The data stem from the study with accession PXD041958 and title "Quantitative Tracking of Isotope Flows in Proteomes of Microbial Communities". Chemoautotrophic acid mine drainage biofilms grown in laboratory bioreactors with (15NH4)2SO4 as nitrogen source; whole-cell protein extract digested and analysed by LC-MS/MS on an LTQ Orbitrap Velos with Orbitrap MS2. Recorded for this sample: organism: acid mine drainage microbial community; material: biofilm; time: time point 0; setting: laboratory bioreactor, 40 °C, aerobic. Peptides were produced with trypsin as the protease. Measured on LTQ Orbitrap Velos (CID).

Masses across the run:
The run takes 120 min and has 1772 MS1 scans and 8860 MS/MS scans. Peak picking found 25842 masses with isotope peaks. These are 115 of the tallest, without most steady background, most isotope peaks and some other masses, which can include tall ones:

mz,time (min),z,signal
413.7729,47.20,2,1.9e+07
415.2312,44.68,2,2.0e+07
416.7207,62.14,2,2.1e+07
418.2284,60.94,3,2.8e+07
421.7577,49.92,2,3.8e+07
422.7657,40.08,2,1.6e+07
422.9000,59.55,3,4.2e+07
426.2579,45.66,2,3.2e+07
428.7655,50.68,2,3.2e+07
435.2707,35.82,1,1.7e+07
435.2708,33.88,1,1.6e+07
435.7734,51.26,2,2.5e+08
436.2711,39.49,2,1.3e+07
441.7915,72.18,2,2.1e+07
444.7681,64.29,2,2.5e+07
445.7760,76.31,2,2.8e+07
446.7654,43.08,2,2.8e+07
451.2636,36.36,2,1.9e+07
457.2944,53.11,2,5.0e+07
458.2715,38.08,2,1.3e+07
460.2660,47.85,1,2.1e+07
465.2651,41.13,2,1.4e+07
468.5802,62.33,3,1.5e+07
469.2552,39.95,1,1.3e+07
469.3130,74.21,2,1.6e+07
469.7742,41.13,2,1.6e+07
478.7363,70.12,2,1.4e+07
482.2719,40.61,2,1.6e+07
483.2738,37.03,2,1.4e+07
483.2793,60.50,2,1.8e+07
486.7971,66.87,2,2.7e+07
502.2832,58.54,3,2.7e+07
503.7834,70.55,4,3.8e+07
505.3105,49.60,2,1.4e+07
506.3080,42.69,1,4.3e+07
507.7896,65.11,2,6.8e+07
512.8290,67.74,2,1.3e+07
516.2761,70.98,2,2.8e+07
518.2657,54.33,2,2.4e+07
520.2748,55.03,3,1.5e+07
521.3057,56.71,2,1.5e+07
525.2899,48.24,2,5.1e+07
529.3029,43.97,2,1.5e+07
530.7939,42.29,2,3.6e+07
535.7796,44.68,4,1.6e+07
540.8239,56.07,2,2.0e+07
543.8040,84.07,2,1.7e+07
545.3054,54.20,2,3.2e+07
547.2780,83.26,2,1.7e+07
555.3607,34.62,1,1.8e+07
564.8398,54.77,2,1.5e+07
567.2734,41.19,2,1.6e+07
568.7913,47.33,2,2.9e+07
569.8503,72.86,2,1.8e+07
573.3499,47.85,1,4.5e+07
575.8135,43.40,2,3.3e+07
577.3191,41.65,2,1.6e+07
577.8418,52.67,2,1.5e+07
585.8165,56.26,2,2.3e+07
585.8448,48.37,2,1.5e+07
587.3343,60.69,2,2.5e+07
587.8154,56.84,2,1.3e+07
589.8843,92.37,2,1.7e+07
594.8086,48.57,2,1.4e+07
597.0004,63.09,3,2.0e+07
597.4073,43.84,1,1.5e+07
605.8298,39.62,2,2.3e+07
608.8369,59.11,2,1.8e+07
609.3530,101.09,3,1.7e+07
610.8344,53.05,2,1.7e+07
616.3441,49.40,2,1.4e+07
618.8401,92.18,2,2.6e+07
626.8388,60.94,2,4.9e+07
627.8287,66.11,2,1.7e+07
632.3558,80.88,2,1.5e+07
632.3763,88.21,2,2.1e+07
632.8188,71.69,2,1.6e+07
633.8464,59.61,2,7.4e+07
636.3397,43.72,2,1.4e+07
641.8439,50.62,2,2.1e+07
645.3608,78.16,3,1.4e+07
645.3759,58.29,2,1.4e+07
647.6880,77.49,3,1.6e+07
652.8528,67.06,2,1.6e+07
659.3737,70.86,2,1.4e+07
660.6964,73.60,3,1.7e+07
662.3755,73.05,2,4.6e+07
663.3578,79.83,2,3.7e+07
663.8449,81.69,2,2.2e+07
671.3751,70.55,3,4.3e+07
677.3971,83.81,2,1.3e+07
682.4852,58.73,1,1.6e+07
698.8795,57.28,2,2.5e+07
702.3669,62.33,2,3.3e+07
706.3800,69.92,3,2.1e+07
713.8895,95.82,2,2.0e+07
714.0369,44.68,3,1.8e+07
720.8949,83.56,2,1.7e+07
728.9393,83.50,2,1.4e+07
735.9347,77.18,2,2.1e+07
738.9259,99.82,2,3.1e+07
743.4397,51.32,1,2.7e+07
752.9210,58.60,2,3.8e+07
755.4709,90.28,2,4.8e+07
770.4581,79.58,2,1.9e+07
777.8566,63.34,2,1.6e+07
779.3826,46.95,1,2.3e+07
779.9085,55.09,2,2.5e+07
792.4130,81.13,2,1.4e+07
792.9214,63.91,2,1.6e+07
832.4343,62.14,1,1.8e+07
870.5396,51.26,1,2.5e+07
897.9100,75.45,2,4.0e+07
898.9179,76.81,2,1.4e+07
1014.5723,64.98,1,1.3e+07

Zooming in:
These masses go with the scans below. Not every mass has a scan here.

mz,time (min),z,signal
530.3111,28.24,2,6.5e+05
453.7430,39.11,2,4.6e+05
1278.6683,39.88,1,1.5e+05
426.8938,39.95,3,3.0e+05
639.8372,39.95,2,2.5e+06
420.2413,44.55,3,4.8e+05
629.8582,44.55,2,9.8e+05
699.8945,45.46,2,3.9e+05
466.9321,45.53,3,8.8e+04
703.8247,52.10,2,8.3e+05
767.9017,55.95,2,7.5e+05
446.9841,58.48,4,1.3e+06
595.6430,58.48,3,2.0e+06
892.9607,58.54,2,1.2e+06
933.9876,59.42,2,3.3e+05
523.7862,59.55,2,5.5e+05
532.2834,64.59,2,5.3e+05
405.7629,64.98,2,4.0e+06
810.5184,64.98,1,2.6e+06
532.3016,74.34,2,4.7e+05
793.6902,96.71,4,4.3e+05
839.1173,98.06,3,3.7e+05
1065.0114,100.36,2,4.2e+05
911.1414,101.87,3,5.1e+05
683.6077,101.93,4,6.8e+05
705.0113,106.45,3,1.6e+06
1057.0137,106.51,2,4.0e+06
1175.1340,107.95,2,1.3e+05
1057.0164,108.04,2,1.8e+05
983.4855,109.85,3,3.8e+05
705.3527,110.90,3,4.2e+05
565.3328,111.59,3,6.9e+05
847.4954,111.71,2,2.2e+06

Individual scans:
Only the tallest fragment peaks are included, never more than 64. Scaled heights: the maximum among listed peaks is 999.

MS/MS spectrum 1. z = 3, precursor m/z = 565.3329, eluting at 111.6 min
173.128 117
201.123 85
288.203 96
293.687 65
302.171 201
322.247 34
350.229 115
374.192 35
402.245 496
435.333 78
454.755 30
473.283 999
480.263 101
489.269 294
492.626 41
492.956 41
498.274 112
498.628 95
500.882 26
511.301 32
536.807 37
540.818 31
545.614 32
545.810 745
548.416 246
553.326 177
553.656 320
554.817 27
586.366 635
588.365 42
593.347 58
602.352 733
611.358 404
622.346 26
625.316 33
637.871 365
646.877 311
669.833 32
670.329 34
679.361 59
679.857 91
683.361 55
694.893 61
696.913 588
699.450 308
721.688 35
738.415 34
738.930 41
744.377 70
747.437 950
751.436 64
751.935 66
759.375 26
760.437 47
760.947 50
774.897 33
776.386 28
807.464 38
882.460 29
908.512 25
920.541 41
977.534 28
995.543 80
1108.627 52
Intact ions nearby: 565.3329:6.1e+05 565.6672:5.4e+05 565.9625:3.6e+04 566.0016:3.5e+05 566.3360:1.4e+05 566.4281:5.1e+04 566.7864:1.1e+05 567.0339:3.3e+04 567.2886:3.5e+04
Match: SLTPPEIGSLILANLR
Confidence in the match: high, 99%
Identified fragments:
| m/z | ion |
|---|---|
| 173.128 | a2+ |
| 201.123 | b2+ |
| 288.203 | y2+ |
| 293.687 | y5++ |
| 302.171 | b3+ |
| 350.229 | y6++ |
| 402.245 | y3+ |
| 473.283 | y4+ |
| 498.628 | y14+++ |
| 586.366 | y5+ |
| 625.316 | b6+ |
| 696.913 | y13++ |
| 699.450 | y6+ |
| 738.930 | y14-NH3++ |
| 747.437 | y14++ |
| 882.460 | b9+ |
| 977.534 | b10-H2O+ |
| 995.543 | b10+ |
| 1108.627 | b11+ |

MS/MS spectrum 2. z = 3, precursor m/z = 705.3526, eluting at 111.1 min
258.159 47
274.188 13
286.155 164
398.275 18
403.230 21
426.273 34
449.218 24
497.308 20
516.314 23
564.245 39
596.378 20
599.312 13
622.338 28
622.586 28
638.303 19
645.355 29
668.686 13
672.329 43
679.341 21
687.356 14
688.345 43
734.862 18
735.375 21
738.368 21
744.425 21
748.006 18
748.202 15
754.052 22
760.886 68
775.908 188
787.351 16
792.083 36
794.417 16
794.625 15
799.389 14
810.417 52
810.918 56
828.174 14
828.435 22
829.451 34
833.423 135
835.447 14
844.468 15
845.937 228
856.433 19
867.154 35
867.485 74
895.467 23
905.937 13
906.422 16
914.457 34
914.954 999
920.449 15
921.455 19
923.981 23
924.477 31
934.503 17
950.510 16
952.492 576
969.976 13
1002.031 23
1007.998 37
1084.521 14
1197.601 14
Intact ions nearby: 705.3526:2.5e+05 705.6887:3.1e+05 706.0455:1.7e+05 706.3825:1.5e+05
Match: VWYDPEGDFLEVLFEKK
Confidence in the match: low, 50%
Next best: VWPGYVSDDLMLVNWYR at M+1 (very low, 5%)
More than one sequence is compatible with the scan.
Identified fragments for the leading candidate:
| m/z | ion |
|---|---|
| 258.159 | a2+ |
| 286.155 | b2+ |
| 449.218 | b3+ |
| 564.245 | b4+ |
| 672.329 | y16+++ |
| 775.908 | y13++ |
| 833.423 | y14++ |
| 914.954 | y15++ |
| 1007.998 | y16++ |

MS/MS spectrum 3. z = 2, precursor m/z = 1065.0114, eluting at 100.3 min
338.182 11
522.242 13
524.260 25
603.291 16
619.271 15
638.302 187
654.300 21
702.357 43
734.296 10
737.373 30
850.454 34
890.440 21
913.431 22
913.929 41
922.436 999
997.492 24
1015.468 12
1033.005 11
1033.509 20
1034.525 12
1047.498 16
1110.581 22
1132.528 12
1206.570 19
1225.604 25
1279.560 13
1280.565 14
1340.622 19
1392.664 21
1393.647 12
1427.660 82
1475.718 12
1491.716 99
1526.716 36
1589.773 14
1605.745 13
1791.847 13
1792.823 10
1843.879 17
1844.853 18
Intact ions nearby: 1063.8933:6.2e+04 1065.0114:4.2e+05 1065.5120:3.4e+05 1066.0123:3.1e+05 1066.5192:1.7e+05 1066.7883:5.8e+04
Match: VWPGYVSDDLM(+15.99)LVNWYR
Confidence in the match: high, 99%
Identified fragments:
| m/z | ion |
|---|---|
| 338.182 | y2+ |
| 524.260 | y3+ |
| 603.291 | b5+ |
| 619.271 | PGYVSD internal |
| 638.302 | y4+ |
| 702.357 | b6+ |
| 737.373 | y5+ |
| 850.454 | y6+ |
| 890.440 | y15-CH4SO++ |
| 913.431 | y15-H2O++ |
| 913.929 | y15-NH3++ |
| 922.436 | y15++ |
| 997.492 | y7+ |
| 1015.468 | y16++ |
| 1033.005 | precursor-CH4SO++ |
| 1033.509 | precursor-CH4SO++ M+1 |
| 1110.581 | y8+ |
| 1132.528 | b10+ |
| 1225.604 | y9+ |
| 1279.560 | b11+ |
| 1280.565 | b11+ M+1 |
| 1340.622 | y10+ |
| 1392.664 | b12+ |
| 1427.660 | y11+ |
| 1491.716 | b13+ |
| 1526.716 | y12+ |
| 1605.745 | b14+ |
| 1791.847 | b15+ |
| 1843.879 | y15+ |

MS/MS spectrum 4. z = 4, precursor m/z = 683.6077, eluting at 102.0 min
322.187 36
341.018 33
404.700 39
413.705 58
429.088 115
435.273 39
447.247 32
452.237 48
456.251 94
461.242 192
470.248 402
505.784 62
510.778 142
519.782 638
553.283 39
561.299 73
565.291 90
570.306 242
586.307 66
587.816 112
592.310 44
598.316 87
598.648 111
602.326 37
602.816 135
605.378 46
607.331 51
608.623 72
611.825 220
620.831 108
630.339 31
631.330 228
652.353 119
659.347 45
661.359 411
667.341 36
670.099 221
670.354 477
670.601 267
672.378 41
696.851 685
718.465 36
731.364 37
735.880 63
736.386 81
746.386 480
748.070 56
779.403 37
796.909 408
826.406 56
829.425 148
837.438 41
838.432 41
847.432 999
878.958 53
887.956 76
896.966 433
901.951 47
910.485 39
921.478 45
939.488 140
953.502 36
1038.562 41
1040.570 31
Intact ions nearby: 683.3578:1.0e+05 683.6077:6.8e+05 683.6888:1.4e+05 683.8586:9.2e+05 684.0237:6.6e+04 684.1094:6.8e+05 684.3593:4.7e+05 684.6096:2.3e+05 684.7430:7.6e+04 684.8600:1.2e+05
Match: EGRLPGDTLVTTVMSNLALEEAMKR
Confidence in the match: fairly high, 90%
Identified fragments:
| m/z | ion |
|---|---|
| 404.700 | b8-H2O++ |
| 413.705 | b8++ |
| 456.251 | b4+ |
| 461.242 | b9-H2O++ |
| 470.248 | b9++ |
| 510.778 | b10-H2O++ |
| 519.782 | b10++ |
| 561.299 | b11-H2O++ |
| 565.291 | y15+++ |
| 570.306 | b11++ |
| 587.816 | y10++ |
| 598.316 | y16+++ |
| 598.648 | y16+++ M+1 |
| 611.825 | b12-H2O++ |
| 620.831 | b12++ |
| 631.330 | y11++ |
| 661.359 | b13-H2O++ |
| 696.851 | y12++ |
| 735.880 | b14++ |
| 736.386 | b14++ M+1 |
| 746.386 | y13++ |
| 779.403 | b15++ |
| 796.909 | y14++ |
| 826.406 | b8+ |
| 838.432 | y15-H2O++ |
| 847.432 | y15++ |
| 887.956 | y16-H2O++ |
| 896.966 | y16++ |
| 921.478 | b9-H2O+ |
| 939.488 | b9+ |
| 953.502 | y17++ |
| 1038.562 | b10+ |

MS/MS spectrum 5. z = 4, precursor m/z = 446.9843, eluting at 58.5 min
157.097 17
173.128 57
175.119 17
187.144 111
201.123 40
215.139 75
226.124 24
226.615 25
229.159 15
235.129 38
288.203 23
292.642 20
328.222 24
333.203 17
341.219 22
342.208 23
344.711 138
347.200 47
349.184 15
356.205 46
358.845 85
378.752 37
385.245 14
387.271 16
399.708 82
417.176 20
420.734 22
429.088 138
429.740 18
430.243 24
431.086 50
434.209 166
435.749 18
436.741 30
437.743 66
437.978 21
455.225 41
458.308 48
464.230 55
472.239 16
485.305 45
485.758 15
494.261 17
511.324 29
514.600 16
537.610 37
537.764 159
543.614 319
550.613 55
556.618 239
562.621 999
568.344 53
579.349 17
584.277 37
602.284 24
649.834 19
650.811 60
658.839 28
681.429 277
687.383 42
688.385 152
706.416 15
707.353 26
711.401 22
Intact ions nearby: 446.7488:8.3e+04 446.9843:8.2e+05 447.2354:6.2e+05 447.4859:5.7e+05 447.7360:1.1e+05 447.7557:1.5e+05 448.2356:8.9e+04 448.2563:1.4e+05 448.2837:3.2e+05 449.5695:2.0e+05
Match: VGSKIPEFETLDQHGK
Confidence in the match: high, 99%
Identified fragments:
| m/z | ion |
|---|---|
| 157.097 | b2+ |
| 187.144 | TL-CO internal |
| 215.139 | TL internal |
| 226.615 | y4-NH3++ |
| 235.129 | y4++ |
| 292.642 | y5++ |
| 347.200 | b7-H2O++ |
| 349.184 | y6++ |
| 356.205 | b7++ |
| 358.845 | y9+++ |
| 399.708 | y7++ |
| 420.734 | b8-H2O++ |
| 429.740 | b8++ |
| 434.209 | y11+++ |
| 455.225 | y8-H2O++ |
| 464.230 | y8++ |
| 485.305 | b5+ |
| 494.261 | b9++ |
| 514.600 | y13+++ |
| 537.764 | y9++ |
| 543.614 | y14+++ |
| 562.621 | y15+++ |
| 584.277 | y5+ |
| 602.284 | y10++ |
| 649.834 | b12-H2O++ |
| 650.811 | y11++ |
| 658.839 | b12++ |
| 707.353 | y12++ |
| 711.401 | b7+ |

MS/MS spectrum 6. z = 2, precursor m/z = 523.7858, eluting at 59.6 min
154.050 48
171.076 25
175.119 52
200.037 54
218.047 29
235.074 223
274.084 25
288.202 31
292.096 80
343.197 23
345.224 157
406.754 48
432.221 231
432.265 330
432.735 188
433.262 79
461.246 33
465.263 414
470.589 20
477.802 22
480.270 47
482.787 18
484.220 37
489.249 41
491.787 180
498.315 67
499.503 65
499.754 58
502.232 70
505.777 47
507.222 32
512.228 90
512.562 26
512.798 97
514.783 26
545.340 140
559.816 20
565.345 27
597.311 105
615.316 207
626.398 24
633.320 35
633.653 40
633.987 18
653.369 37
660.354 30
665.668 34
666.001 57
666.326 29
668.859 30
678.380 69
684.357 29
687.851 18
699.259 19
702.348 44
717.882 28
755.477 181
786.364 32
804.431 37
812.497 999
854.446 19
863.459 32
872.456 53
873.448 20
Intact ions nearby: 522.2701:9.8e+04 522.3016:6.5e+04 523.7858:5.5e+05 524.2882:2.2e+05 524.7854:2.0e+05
Match: SM(+15.99)GPLLSGIR
Confidence in the match: high, 99%
Identified fragments:
| m/z | ion |
|---|---|
| 171.076 | b2-CH4SO+ |
| 175.119 | y1+ |
| 235.074 | b2+ |
| 274.084 | b3-H2O+ |
| 288.202 | y2+ |
| 292.096 | b3+ |
| 345.224 | y3+ |
| 406.754 | y8++ |
| 480.270 | y9++ |
| 484.220 | b5-H2O+ |
| 491.787 | precursor-CH4SO++ |
| 502.232 | b5+ |
| 514.783 | precursor-H2O++ |
| 545.340 | y5+ |
| 597.311 | b6-H2O+ |
| 615.316 | b6+ |
| 702.348 | b7+ |
| 755.477 | y7+ |
| 812.497 | y8+ |
| 854.446 | b9-H2O+ |
| 872.456 | b9+ |

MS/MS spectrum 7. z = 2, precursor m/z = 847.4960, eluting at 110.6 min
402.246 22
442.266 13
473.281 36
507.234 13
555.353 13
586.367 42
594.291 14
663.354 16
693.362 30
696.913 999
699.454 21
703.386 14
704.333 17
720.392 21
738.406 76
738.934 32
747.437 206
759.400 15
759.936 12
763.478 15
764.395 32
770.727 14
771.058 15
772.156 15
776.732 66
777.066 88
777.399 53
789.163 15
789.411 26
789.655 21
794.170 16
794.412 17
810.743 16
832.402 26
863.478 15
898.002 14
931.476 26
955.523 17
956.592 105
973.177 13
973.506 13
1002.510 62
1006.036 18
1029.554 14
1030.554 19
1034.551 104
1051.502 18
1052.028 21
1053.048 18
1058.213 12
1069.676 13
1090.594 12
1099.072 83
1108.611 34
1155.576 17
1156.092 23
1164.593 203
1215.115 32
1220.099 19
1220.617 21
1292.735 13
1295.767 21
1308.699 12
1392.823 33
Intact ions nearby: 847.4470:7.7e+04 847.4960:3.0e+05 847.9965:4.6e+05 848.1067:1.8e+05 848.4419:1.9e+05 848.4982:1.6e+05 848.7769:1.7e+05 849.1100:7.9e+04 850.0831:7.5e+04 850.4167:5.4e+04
Same neutral mass as scan 1, in a different charge state. Shared peaks include scan 1's b11+, y3+, y4+, y5+, y6+, y13++ and y14++.
Match: SLTPPEIGSLILANLR
Confidence in the match: high, 99%
Identified fragments:
| m/z | ion |
|---|---|
| 402.246 | y3+ |
| 473.281 | y4+ |
| 586.367 | y5+ |
| 696.913 | y13++ |
| 699.454 | y6+ |
| 720.392 | b7-H2O+ |
| 738.406 | b7+ |
| 738.934 | y14-NH3++ |
| 747.437 | y14++ |
| 956.592 | y9+ |
| 1069.676 | y10+ |
| 1090.594 | b11-H2O+ |
| 1108.611 | b11+ |
| 1292.735 | b13+ |
| 1295.767 | y12+ |
| 1392.823 | y13+ |

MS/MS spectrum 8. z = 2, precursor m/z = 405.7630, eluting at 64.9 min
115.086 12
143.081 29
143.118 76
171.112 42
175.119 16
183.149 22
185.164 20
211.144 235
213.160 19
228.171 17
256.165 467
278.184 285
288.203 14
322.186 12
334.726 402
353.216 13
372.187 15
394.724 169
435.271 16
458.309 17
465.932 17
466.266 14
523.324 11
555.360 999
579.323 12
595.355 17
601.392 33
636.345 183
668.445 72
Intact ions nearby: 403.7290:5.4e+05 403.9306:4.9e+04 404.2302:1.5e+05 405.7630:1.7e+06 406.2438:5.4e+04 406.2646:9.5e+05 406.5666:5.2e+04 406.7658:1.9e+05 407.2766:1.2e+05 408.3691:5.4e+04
Match: AALPGLLR
Confidence in the match: high, 99%
Identified fragments:
| m/z | ion |
|---|---|
| 115.086 | a2+ |
| 143.081 | b2+ |
| 143.118 | GL-CO internal |
| 171.112 | GL internal |
| 175.119 | y1+ |
| 183.149 | LP-CO internal |
| 211.144 | LP internal |
| 228.171 | a3+ |
| 256.165 | b3+ |
| 278.184 | y5++ |
| 288.203 | y2+ |
| 334.726 | y6++ |
| 353.216 | b4+ |
| 458.309 | y4+ |
| 523.324 | b6+ |
| 555.360 | y5+ |
| 668.445 | y6+ |

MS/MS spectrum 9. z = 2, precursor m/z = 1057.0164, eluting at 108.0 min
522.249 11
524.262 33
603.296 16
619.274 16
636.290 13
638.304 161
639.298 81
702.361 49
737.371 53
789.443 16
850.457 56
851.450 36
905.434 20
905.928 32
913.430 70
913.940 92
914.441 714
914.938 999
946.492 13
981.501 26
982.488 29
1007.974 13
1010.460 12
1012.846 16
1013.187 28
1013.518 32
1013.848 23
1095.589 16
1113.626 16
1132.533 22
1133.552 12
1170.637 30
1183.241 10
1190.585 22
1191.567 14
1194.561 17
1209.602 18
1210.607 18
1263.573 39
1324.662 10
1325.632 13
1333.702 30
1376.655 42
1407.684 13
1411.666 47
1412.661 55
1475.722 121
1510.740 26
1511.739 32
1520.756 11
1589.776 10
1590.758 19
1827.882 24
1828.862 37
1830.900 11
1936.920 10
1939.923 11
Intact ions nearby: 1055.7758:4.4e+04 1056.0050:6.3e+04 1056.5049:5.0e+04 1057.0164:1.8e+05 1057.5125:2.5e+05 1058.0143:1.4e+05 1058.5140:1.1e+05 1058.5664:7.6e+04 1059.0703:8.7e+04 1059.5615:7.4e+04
Relative to scan 3, the neutral mass is about 15.99 Da lighter. The peaks in common include that scan's b5+, b6+, b10+, y3+, y4+, y5+ and y6+. Shifted by that mass: that scan's b11+ to 1263.573, b12+ to 1376.655, b13+ to 1475.722, b14+ to 1589.776, y7+ to 981.501.
Match: VWPGYVSDDLMLVNWYR
Confidence in the match: high, 99%
Identified fragments:
| m/z | ion |
|---|---|
| 524.262 | y3+ |
| 603.296 | b5+ |
| 619.274 | PGYVSD internal |
| 638.304 | y4+ |
| 702.361 | b6+ |
| 737.371 | y5+ |
| 850.457 | y6+ |
| 905.434 | y15-H2O++ |
| 905.928 | y15-NH3++ |
| 914.441 | y15++ |
| 914.938 | y15++ M+1 |
| 981.501 | y7+ |
| 1132.533 | b10+ |
| 1209.602 | y9+ |
| 1210.607 | y9+ M+1 |
| 1263.573 | b11+ |
| 1376.655 | b12+ |
| 1411.666 | y11+ |
| 1412.661 | y11+ M+1 |
| 1475.722 | b13+ |
| 1510.740 | y12+ |
| 1511.739 | y12+ M+1 |
| 1589.776 | b14+ |
| 1827.882 | y15+ |

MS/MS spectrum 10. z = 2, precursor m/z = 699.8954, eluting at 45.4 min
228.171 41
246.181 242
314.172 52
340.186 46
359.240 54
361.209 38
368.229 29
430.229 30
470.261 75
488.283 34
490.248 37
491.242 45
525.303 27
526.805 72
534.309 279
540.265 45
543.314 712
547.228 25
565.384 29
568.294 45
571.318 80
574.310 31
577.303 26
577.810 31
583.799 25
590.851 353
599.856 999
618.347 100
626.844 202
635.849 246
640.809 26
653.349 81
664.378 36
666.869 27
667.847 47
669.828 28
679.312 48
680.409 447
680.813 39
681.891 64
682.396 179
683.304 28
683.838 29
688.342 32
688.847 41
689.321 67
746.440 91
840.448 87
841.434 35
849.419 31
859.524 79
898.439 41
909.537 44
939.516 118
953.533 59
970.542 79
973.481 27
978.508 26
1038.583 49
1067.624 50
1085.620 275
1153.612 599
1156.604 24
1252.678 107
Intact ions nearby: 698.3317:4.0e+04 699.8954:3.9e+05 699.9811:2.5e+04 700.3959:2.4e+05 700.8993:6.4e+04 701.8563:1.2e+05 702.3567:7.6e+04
Match: AELPEIKKEDVK
Confidence in the match: high, 99%
Identified fragments:
| m/z | ion |
|---|---|
| 228.171 | y2-H2O+ |
| 246.181 | y2+ |
| 314.172 | b3+ |
| 340.186 | ELP internal |
| 361.209 | y3+ |
| 490.248 | y4+ |
| 534.309 | y9-H2O++ |
| 540.265 | b5+ |
| 543.314 | y9++ |
| 577.303 | b10++ |
| 577.810 | b10++ M+1 |
| 590.851 | y10-H2O++ |
| 599.856 | y10++ |
| 618.347 | y5+ |
| 626.844 | b11++ |
| 653.349 | b6+ |
| 664.378 | y11++ |
| 746.440 | y6+ |
| 859.524 | y7+ |
| 909.537 | b8+ |
| 1038.583 | b9+ |
| 1085.620 | y9+ |
| 1153.612 | b10+ |
| 1252.678 | b11+ |

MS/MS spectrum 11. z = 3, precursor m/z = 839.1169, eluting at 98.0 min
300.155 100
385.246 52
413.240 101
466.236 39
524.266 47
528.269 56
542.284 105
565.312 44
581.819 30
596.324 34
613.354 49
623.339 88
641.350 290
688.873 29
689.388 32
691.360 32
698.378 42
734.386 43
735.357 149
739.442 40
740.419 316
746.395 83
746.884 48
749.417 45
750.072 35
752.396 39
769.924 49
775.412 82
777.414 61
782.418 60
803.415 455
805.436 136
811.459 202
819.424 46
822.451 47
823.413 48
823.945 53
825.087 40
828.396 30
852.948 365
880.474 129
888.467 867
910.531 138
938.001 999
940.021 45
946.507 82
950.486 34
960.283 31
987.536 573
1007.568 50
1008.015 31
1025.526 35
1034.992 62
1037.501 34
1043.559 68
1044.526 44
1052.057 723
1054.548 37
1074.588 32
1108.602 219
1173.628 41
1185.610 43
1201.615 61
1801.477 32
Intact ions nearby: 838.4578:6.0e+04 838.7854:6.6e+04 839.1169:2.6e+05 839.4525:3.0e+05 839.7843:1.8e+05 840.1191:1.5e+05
Match: LGEIEVVAVNDLTDTDHLAHLLK
Confidence in the match: high, 99%
Identified fragments:
| m/z | ion |
|---|---|
| 300.155 | b3+ |
| 385.246 | a4+ |
| 413.240 | b4+ |
| 524.266 | b5-H2O+ |
| 542.284 | b5+ |
| 581.819 | y10++ |
| 613.354 | a6+ |
| 623.339 | b6-H2O+ |
| 641.350 | b6+ |
| 688.873 | y12++ |
| 740.419 | b7+ |
| 746.395 | y13++ |
| 782.418 | y21+++ |
| 803.415 | y14++ |
| 811.459 | b8+ |
| 852.948 | y15++ |
| 888.467 | y16++ |
| 910.531 | b9+ |
| 938.001 | y17++ |
| 987.536 | y18++ |
| 1052.057 | y19++ |
| 1108.602 | y20++ |

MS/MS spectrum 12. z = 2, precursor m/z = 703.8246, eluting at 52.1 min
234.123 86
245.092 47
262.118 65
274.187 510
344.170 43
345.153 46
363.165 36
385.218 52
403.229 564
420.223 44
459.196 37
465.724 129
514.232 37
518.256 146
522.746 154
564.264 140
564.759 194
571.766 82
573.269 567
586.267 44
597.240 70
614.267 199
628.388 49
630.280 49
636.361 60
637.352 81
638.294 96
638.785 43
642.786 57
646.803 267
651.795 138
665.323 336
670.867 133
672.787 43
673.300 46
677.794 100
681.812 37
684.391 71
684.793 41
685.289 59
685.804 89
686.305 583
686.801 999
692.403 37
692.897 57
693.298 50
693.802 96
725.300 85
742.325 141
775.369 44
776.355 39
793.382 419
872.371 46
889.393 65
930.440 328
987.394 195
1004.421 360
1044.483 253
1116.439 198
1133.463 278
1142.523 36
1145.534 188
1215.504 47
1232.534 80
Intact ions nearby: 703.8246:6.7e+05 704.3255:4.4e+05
Match: NFTNHQFDQ(+0.98)VR
Confidence in the match: high, 99%
Identified fragments:
| m/z | ion |
|---|---|
| 234.123 | a2+ |
| 245.092 | b2-NH3+ |
| 262.118 | b2+ |
| 274.187 | y2+ |
| 345.153 | b3-H2O+ |
| 363.165 | b3+ |
| 385.218 | y3-H2O+ |
| 403.229 | y3+ |
| 459.196 | b4-H2O+ |
| 465.724 | y7++ |
| 514.232 | y8-NH3++ |
| 518.256 | y4+ |
| 522.746 | y8++ |
| 564.264 | y9-H2O++ |
| 564.759 | y9-NH3++ |
| 573.269 | y9++ |
| 597.240 | b5-NH3+ |
| 614.267 | b5+ |
| 638.294 | y10-NH3++ |
| 646.803 | y10++ |
| 665.323 | y5+ |
| 725.300 | b6-NH3+ |
| 742.325 | b6+ |
| 775.369 | y6-H2O+ |
| 776.355 | y6-NH3+ |
| 793.382 | y6+ |
| 872.371 | b7-NH3+ |
| 889.393 | b7+ |
| 930.440 | y7+ |
| 987.394 | b8-NH3+ |
| 1004.421 | b8+ |
| 1044.483 | y8+ |
| 1116.439 | b9-NH3+ |
| 1133.463 | b9+ |
| 1145.534 | y9+ |
| 1215.504 | b10-NH3+ |
| 1232.534 | b10+ |

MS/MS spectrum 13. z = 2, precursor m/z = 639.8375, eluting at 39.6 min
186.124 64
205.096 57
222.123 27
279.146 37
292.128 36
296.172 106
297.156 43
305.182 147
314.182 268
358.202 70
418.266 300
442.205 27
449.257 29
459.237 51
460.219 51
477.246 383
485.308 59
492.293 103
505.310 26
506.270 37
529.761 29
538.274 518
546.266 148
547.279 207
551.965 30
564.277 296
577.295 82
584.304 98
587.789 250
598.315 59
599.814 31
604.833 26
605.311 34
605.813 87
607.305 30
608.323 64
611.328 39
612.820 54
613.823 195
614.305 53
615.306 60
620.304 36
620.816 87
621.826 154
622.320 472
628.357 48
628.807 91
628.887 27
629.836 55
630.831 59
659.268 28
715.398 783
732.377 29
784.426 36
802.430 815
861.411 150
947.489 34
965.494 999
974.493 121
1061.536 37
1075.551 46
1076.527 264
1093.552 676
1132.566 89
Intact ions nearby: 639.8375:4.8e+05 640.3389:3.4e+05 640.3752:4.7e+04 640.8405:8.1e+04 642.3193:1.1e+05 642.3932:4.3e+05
Match: GKQYSPAEISAK
Confidence in the match: high, 99%
Identified fragments:
| m/z | ion |
|---|---|
| 186.124 | b2+ |
| 292.128 | QY internal |
| 296.172 | b3-H2O+ |
| 297.156 | b3-NH3+ |
| 305.182 | y3+ |
| 314.182 | b3+ |
| 358.202 | y7++ |
| 418.266 | y4+ |
| 459.237 | b4-H2O+ |
| 460.219 | b4-NH3+ |
| 477.246 | b4+ |
| 538.274 | y10-H2O++ |
| 546.266 | b5-H2O+ |
| 547.279 | y10++ |
| 564.277 | b5+ |
| 611.328 | y11++ |
| 630.831 | precursor-H2O++ |
| 715.398 | y7+ |
| 784.426 | y8-H2O+ |
| 802.430 | y8+ |
| 861.411 | b8+ |
| 947.489 | y9-H2O+ |
| 965.494 | y9+ |
| 974.493 | b9+ |
| 1075.551 | y10-H2O+ |
| 1076.527 | y10-NH3+ |
| 1093.552 | y10+ |
| 1132.566 | b11+ |

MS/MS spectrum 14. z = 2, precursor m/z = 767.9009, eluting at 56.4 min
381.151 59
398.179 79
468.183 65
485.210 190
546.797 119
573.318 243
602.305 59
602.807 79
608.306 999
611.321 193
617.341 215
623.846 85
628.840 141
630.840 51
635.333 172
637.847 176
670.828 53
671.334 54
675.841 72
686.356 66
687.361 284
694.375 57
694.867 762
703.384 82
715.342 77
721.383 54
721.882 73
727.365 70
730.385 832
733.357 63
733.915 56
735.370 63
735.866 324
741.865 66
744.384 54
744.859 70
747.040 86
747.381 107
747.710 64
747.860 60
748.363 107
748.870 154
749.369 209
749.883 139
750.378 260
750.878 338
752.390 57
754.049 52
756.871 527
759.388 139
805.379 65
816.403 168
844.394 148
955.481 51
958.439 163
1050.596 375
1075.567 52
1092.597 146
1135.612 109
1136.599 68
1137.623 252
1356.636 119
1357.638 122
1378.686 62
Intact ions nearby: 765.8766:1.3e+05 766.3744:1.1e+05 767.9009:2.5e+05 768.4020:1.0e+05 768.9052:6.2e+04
Match: RNEYIEQAVVSAR
Confidence in the match: fairly high, 90%
Identified fragments:
| m/z | ion |
|---|---|
| 759.388 | precursor-NH3++ |
| 805.379 | b6+ |
| 1135.612 | y10+ |
| 1378.686 | y12+ |

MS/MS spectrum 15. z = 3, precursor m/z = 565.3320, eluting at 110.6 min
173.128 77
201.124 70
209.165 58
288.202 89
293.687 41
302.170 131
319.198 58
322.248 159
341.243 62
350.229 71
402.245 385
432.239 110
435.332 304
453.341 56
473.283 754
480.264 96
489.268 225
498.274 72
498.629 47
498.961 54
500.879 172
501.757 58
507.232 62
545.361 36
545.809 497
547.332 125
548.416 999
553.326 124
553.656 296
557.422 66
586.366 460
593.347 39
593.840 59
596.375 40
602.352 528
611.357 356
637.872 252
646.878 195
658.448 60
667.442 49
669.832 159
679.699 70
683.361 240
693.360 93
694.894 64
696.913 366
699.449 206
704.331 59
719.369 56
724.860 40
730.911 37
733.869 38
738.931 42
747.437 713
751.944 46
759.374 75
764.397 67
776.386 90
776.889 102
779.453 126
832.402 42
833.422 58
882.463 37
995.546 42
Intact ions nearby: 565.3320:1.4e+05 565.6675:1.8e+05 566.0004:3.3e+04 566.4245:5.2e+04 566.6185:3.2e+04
Same precursor as scan 1. The peaks in common include scan 1's y4+, y5+, y5++, y6+, y6++, y13++, y14++ and y14+++.
Match: SLTPPEIGSLILANLR
Confidence in the match: high, 99%
Identified fragments:
| m/z | ion |
|---|---|
| 173.128 | a2+ |
| 201.124 | b2+ |
| 288.202 | y2+ |
| 293.687 | y5++ |
| 302.170 | b3+ |
| 350.229 | y6++ |
| 402.245 | y3+ |
| 473.283 | y4+ |
| 498.629 | y14+++ |
| 498.961 | y14+++ M+1 |
| 586.366 | y5+ |
| 696.913 | y13++ |
| 699.449 | y6+ |
| 747.437 | y14++ |
| 882.463 | b9+ |
| 995.546 | b10+ |

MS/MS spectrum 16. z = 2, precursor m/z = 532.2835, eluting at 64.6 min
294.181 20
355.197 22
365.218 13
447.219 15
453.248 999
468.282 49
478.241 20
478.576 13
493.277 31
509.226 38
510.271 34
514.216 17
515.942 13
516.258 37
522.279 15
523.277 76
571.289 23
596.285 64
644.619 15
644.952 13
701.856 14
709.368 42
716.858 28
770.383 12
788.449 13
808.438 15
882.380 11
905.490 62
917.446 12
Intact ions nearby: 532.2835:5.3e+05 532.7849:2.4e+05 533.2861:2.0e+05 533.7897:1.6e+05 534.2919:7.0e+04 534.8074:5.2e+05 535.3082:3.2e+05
Match: GTPVLCGAAFK
Confidence in the match: high, 99%
Identified fragments:
| m/z | ion |
|---|---|
| 294.181 | y2+ |
| 355.197 | b4+ |
| 365.218 | y3+ |
| 453.248 | y9++ |
| 468.282 | b5+ |
| 493.277 | y5+ |
| 523.277 | precursor-H2O++ |
| 571.289 | b6+ |
| 596.285 | y6+ |
| 709.368 | y7+ |
| 770.383 | b9+ |
| 808.438 | y8+ |
| 905.490 | y9+ |
| 917.446 | b10+ |

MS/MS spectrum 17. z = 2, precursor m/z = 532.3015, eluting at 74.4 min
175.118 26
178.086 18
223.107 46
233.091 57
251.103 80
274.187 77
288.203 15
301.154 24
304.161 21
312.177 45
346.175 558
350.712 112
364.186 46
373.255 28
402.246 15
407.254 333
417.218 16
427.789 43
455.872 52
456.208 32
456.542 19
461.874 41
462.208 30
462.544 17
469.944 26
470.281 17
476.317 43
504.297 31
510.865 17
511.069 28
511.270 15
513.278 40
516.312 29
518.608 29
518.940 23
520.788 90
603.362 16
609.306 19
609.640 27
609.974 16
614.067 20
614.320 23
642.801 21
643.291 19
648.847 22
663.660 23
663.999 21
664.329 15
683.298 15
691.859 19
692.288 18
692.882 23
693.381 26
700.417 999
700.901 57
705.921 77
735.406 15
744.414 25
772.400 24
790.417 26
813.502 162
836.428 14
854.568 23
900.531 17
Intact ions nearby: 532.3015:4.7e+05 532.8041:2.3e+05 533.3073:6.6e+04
Match: YSLPVMVVR
Confidence in the match: high, 99%
Identified fragments:
| m/z | ion |
|---|---|
| 175.118 | y1+ |
| 223.107 | a2+ |
| 233.091 | b2-H2O+ |
| 251.103 | b2+ |
| 274.187 | y2+ |
| 346.175 | b3-H2O+ |
| 350.712 | y6++ |
| 364.186 | b3+ |
| 373.255 | y3+ |
| 407.254 | y7++ |
| 504.297 | y4+ |
| 603.362 | y5+ |
| 700.417 | y6+ |
| 772.400 | b7-H2O+ |
| 790.417 | b7+ |
| 813.502 | y7+ |
| 900.531 | y8+ |

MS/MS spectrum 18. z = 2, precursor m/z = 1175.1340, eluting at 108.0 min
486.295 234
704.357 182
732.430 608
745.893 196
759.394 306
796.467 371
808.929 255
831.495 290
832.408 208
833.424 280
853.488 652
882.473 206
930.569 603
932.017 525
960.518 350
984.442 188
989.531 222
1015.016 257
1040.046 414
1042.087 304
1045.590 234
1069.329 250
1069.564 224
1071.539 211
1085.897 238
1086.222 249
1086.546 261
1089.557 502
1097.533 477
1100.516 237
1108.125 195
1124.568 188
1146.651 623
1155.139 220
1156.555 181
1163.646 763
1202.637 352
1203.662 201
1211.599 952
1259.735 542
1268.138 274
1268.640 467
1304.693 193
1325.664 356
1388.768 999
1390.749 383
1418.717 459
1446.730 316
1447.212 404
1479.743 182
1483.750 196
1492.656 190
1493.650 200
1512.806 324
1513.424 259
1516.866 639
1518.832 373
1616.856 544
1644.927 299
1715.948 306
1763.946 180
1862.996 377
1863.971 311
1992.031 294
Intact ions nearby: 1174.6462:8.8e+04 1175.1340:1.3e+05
Match: VGITDFAQKEITDVVFVELPK at M+1
Confidence in the match: fairly high, 90%
Identified fragments:
| m/z | ion |
|---|---|
| 486.295 | y4+ |
| 704.357 | b7+ |
| 732.430 | y6+ |
| 759.394 | b14++ |
| 808.929 | b15++ |
| 831.495 | y7+ |
| 832.408 | b8+ |
| 882.473 | b16++ |
| 930.569 | y8+ |
| 932.017 | b17++ |
| 960.518 | b9+ |
| 989.531 | y17++ |
| 1040.046 | y18++ |
| 1045.590 | y9+ |
| 1071.539 | b10-H2O+ |
| 1089.557 | b10+ |
| 1146.651 | y10+ |
| 1202.637 | b11+ |
| 1259.735 | y11+ |
| 1388.768 | y12+ |
| 1418.717 | b13+ |
| 1516.866 | y13+ |
| 1616.856 | b15+ |
| 1644.927 | y14+ |
| 1715.948 | y15+ |
| 1763.946 | b16+ |
| 1862.996 | b17+ |
| 1992.031 | b18+ |

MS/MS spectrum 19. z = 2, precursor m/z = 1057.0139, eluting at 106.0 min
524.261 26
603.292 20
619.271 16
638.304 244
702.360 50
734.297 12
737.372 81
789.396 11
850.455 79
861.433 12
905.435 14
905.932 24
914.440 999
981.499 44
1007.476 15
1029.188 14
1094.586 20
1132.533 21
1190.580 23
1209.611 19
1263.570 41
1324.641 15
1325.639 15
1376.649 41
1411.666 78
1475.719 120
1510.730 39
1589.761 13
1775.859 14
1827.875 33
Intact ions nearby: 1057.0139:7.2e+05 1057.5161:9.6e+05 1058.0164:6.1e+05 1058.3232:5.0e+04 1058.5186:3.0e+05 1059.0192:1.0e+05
Same precursor as scan 9, but 2 min earlier. The peaks in common include that scan's y5+, y6+, y7+, y9+, y11+, y12+, y15+ and y15++.
Match: VWPGYVSDDLMLVNWYR
Confidence in the match: high, 99%
Identified fragments:
| m/z | ion |
|---|---|
| 524.261 | y3+ |
| 603.292 | b5+ |
| 619.271 | PGYVSD internal |
| 638.304 | y4+ |
| 702.360 | b6+ |
| 737.372 | y5+ |
| 789.396 | b7+ |
| 850.455 | y6+ |
| 905.435 | y15-H2O++ |
| 905.932 | y15-NH3++ |
| 914.440 | y15++ |
| 981.499 | y7+ |
| 1007.476 | y16++ |
| 1094.586 | y8+ |
| 1132.533 | b10+ |
| 1209.611 | y9+ |
| 1263.570 | b11+ |
| 1324.641 | y10+ |
| 1325.639 | y10+ M+1 |
| 1376.649 | b12+ |
| 1411.666 | y11+ |
| 1475.719 | b13+ |
| 1510.730 | y12+ |
| 1589.761 | b14+ |
| 1775.859 | b15+ |
| 1827.875 | y15+ |

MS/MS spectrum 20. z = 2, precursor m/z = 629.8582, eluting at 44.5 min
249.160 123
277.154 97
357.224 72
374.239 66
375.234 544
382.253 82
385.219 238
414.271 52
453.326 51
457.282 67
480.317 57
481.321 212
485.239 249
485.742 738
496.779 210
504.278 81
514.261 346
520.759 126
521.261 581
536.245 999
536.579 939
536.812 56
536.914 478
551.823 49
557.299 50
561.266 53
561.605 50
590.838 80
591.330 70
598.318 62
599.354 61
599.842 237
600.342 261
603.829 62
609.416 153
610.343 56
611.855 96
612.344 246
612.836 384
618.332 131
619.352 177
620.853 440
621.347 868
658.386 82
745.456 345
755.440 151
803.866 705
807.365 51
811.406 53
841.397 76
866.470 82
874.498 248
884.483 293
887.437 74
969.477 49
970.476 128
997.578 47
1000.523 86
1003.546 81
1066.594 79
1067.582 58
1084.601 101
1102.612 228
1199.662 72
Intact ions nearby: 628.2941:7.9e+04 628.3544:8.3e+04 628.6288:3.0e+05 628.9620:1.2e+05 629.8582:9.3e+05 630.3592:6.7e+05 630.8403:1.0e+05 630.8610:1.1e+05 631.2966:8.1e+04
Match: RVEELKELSR
Confidence in the match: high, 99%
Identified fragments:
| m/z | ion |
|---|---|
| 357.224 | a3+ |
| 375.234 | y3+ |
| 385.219 | b3+ |
| 504.278 | y4+ |
| 514.261 | b4+ |
| 620.853 | precursor-H2O++ |
| 621.347 | precursor-NH3++ |
| 745.456 | y6+ |
| 755.440 | b6+ |
| 866.470 | b7-H2O+ |
| 874.498 | y7+ |
| 884.483 | b7+ |
| 1003.546 | y8+ |
| 1066.594 | b9-H2O+ |
| 1067.582 | b9-NH3+ |
| 1084.601 | b9+ |
| 1102.612 | y9+ |

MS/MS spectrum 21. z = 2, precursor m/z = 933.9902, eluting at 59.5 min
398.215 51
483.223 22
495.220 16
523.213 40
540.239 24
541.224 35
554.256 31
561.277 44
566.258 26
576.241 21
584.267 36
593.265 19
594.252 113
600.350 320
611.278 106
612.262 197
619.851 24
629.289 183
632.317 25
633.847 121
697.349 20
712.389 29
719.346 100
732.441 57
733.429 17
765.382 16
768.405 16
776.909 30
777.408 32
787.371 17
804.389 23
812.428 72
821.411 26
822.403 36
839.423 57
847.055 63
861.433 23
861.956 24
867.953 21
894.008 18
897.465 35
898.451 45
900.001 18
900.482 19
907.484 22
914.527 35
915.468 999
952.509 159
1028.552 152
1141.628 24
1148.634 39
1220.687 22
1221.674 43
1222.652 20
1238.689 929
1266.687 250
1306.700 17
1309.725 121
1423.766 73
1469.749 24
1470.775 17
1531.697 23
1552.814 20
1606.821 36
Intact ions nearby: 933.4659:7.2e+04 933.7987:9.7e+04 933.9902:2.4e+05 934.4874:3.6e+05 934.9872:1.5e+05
Match: GSVAENAPIIPVSAYHNK
Confidence in the match: high, 99%
Identified fragments:
| m/z | ion |
|---|---|
| 398.215 | y3+ |
| 540.239 | b6-H2O+ |
| 541.224 | b6-NH3+ |
| 561.277 | y4+ |
| 611.278 | b7-H2O+ |
| 612.262 | b7-NH3+ |
| 619.851 | y11++ |
| 629.289 | b7+ |
| 632.317 | y5+ |
| 712.389 | y13++ |
| 719.346 | y6+ |
| 776.909 | y14++ |
| 777.408 | y14++ M+1 |
| 812.428 | y15++ |
| 821.411 | b9-H2O+ |
| 822.403 | b9-NH3+ |
| 839.423 | b9+ |
| 861.956 | y16++ |
| 897.465 | y8-H2O+ |
| 915.468 | y8+ |
| 952.509 | b10+ |
| 1028.552 | y9+ |
| 1141.628 | y10+ |
| 1148.634 | b12+ |
| 1220.687 | y11-H2O+ |
| 1238.689 | y11+ |
| 1306.700 | b14+ |
| 1309.725 | y12+ |
| 1423.766 | y13+ |
| 1552.814 | y14+ |
| 1606.821 | b16+ |

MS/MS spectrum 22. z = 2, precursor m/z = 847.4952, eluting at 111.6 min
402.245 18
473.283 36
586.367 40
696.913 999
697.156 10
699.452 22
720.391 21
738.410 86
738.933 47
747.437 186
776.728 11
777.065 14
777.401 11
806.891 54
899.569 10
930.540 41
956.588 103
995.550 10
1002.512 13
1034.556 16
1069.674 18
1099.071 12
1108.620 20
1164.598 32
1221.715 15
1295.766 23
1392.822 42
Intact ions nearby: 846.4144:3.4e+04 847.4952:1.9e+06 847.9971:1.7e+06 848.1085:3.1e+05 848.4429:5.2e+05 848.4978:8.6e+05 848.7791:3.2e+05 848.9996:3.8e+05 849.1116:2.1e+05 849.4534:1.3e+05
The same neutral mass as scan 1, in a different charge state and at about the same time. Shared peaks include scan 1's b10+, b11+, y3+, y4+, y5+, y6+, y13++ and y14++.
Match: SLTPPEIGSLILANLR
Confidence in the match: high, 99%
Identified fragments:
| m/z | ion |
|---|---|
| 402.245 | y3+ |
| 473.283 | y4+ |
| 586.367 | y5+ |
| 696.913 | y13++ |
| 699.452 | y6+ |
| 720.391 | b7-H2O+ |
| 738.410 | b7+ |
| 747.437 | y14++ |
| 899.569 | y8+ |
| 956.588 | y9+ |
| 995.550 | b10+ |
| 1069.674 | y10+ |
| 1108.620 | b11+ |
| 1221.715 | b12+ |
| 1295.766 | y12+ |
| 1392.822 | y13+ |

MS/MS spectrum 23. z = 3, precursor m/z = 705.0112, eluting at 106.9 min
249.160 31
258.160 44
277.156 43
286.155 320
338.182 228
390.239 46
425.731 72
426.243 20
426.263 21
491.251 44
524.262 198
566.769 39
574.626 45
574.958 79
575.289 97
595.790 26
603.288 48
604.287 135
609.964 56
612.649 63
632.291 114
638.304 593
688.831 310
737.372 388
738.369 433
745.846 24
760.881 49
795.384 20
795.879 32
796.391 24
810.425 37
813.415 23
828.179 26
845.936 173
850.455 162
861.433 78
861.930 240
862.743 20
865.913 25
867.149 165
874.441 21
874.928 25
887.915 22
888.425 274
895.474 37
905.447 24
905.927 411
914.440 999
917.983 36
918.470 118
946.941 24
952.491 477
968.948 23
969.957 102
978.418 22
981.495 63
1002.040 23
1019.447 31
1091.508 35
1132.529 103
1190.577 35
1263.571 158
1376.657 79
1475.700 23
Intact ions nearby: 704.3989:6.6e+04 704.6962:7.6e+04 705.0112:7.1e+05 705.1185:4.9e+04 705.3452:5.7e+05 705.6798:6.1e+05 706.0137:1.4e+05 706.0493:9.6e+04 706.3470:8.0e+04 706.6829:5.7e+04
Same neutral mass as scan 19, at another charge. Recurring here: scan 19's b11+, b12+, y3+, y4+, y5+, y6+, y7+ and y15++.
Match: VWPGYVSDDLMLVNWYR
Confidence in the match: high, 99%
Identified fragments:
| m/z | ion |
|---|---|
| 258.160 | a2+ |
| 286.155 | b2+ |
| 338.182 | y2+ |
| 425.731 | y6++ |
| 491.251 | y7++ |
| 524.262 | y3+ |
| 603.288 | b5+ |
| 609.964 | y15+++ |
| 638.304 | y4+ |
| 737.372 | y5+ |
| 850.455 | y6+ |
| 865.913 | y14++ |
| 905.927 | y15-NH3++ |
| 914.440 | y15++ |
| 981.495 | y7+ |
| 1019.447 | b9+ |
| 1132.529 | b10+ |
| 1263.571 | b11+ |
| 1376.657 | b12+ |

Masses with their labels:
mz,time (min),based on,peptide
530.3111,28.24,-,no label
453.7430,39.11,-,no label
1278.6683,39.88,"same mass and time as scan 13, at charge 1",GKQYSPAEISAK
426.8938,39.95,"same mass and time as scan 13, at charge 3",GKQYSPAEISAK
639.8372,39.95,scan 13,GKQYSPAEISAK
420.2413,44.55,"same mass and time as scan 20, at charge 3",RVEELKELSR
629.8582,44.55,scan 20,RVEELKELSR
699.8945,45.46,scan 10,AELPEIKKEDVK
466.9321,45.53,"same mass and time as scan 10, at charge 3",AELPEIKKEDVK
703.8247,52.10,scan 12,NFTNHQFDQ(+0.98)VR
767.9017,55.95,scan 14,RNEYIEQAVVSAR
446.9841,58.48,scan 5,VGSKIPEFETLDQHGK
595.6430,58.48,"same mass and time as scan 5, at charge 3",VGSKIPEFETLDQHGK
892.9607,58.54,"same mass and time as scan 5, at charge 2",VGSKIPEFETLDQHGK
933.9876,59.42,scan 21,GSVAENAPIIPVSAYHNK
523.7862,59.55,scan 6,SM(+15.99)GPLLSGIR
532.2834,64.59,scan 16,GTPVLCGAAFK
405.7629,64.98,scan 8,AALPGLLR
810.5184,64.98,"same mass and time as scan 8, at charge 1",AALPGLLR
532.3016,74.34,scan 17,YSLPVMVVR
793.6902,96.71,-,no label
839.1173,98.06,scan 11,LGEIEVVAVNDLTDTDHLAHLLK
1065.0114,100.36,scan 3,VWPGYVSDDLM(+15.99)LVNWYR
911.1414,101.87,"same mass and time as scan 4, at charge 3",EGRLPGDTLVTTVMSNLALEEAMKR
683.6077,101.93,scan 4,EGRLPGDTLVTTVMSNLALEEAMKR
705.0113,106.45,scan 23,VWPGYVSDDLMLVNWYR
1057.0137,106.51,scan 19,VWPGYVSDDLMLVNWYR
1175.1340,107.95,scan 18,VGITDFAQKEITDVVFVELPK at M+1
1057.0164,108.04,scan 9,VWPGYVSDDLMLVNWYR
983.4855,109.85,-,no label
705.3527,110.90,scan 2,VWYDPEGDFLEVLFEKK (uncertain)
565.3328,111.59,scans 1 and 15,SLTPPEIGSLILANLR
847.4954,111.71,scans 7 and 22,SLTPPEIGSLILANLR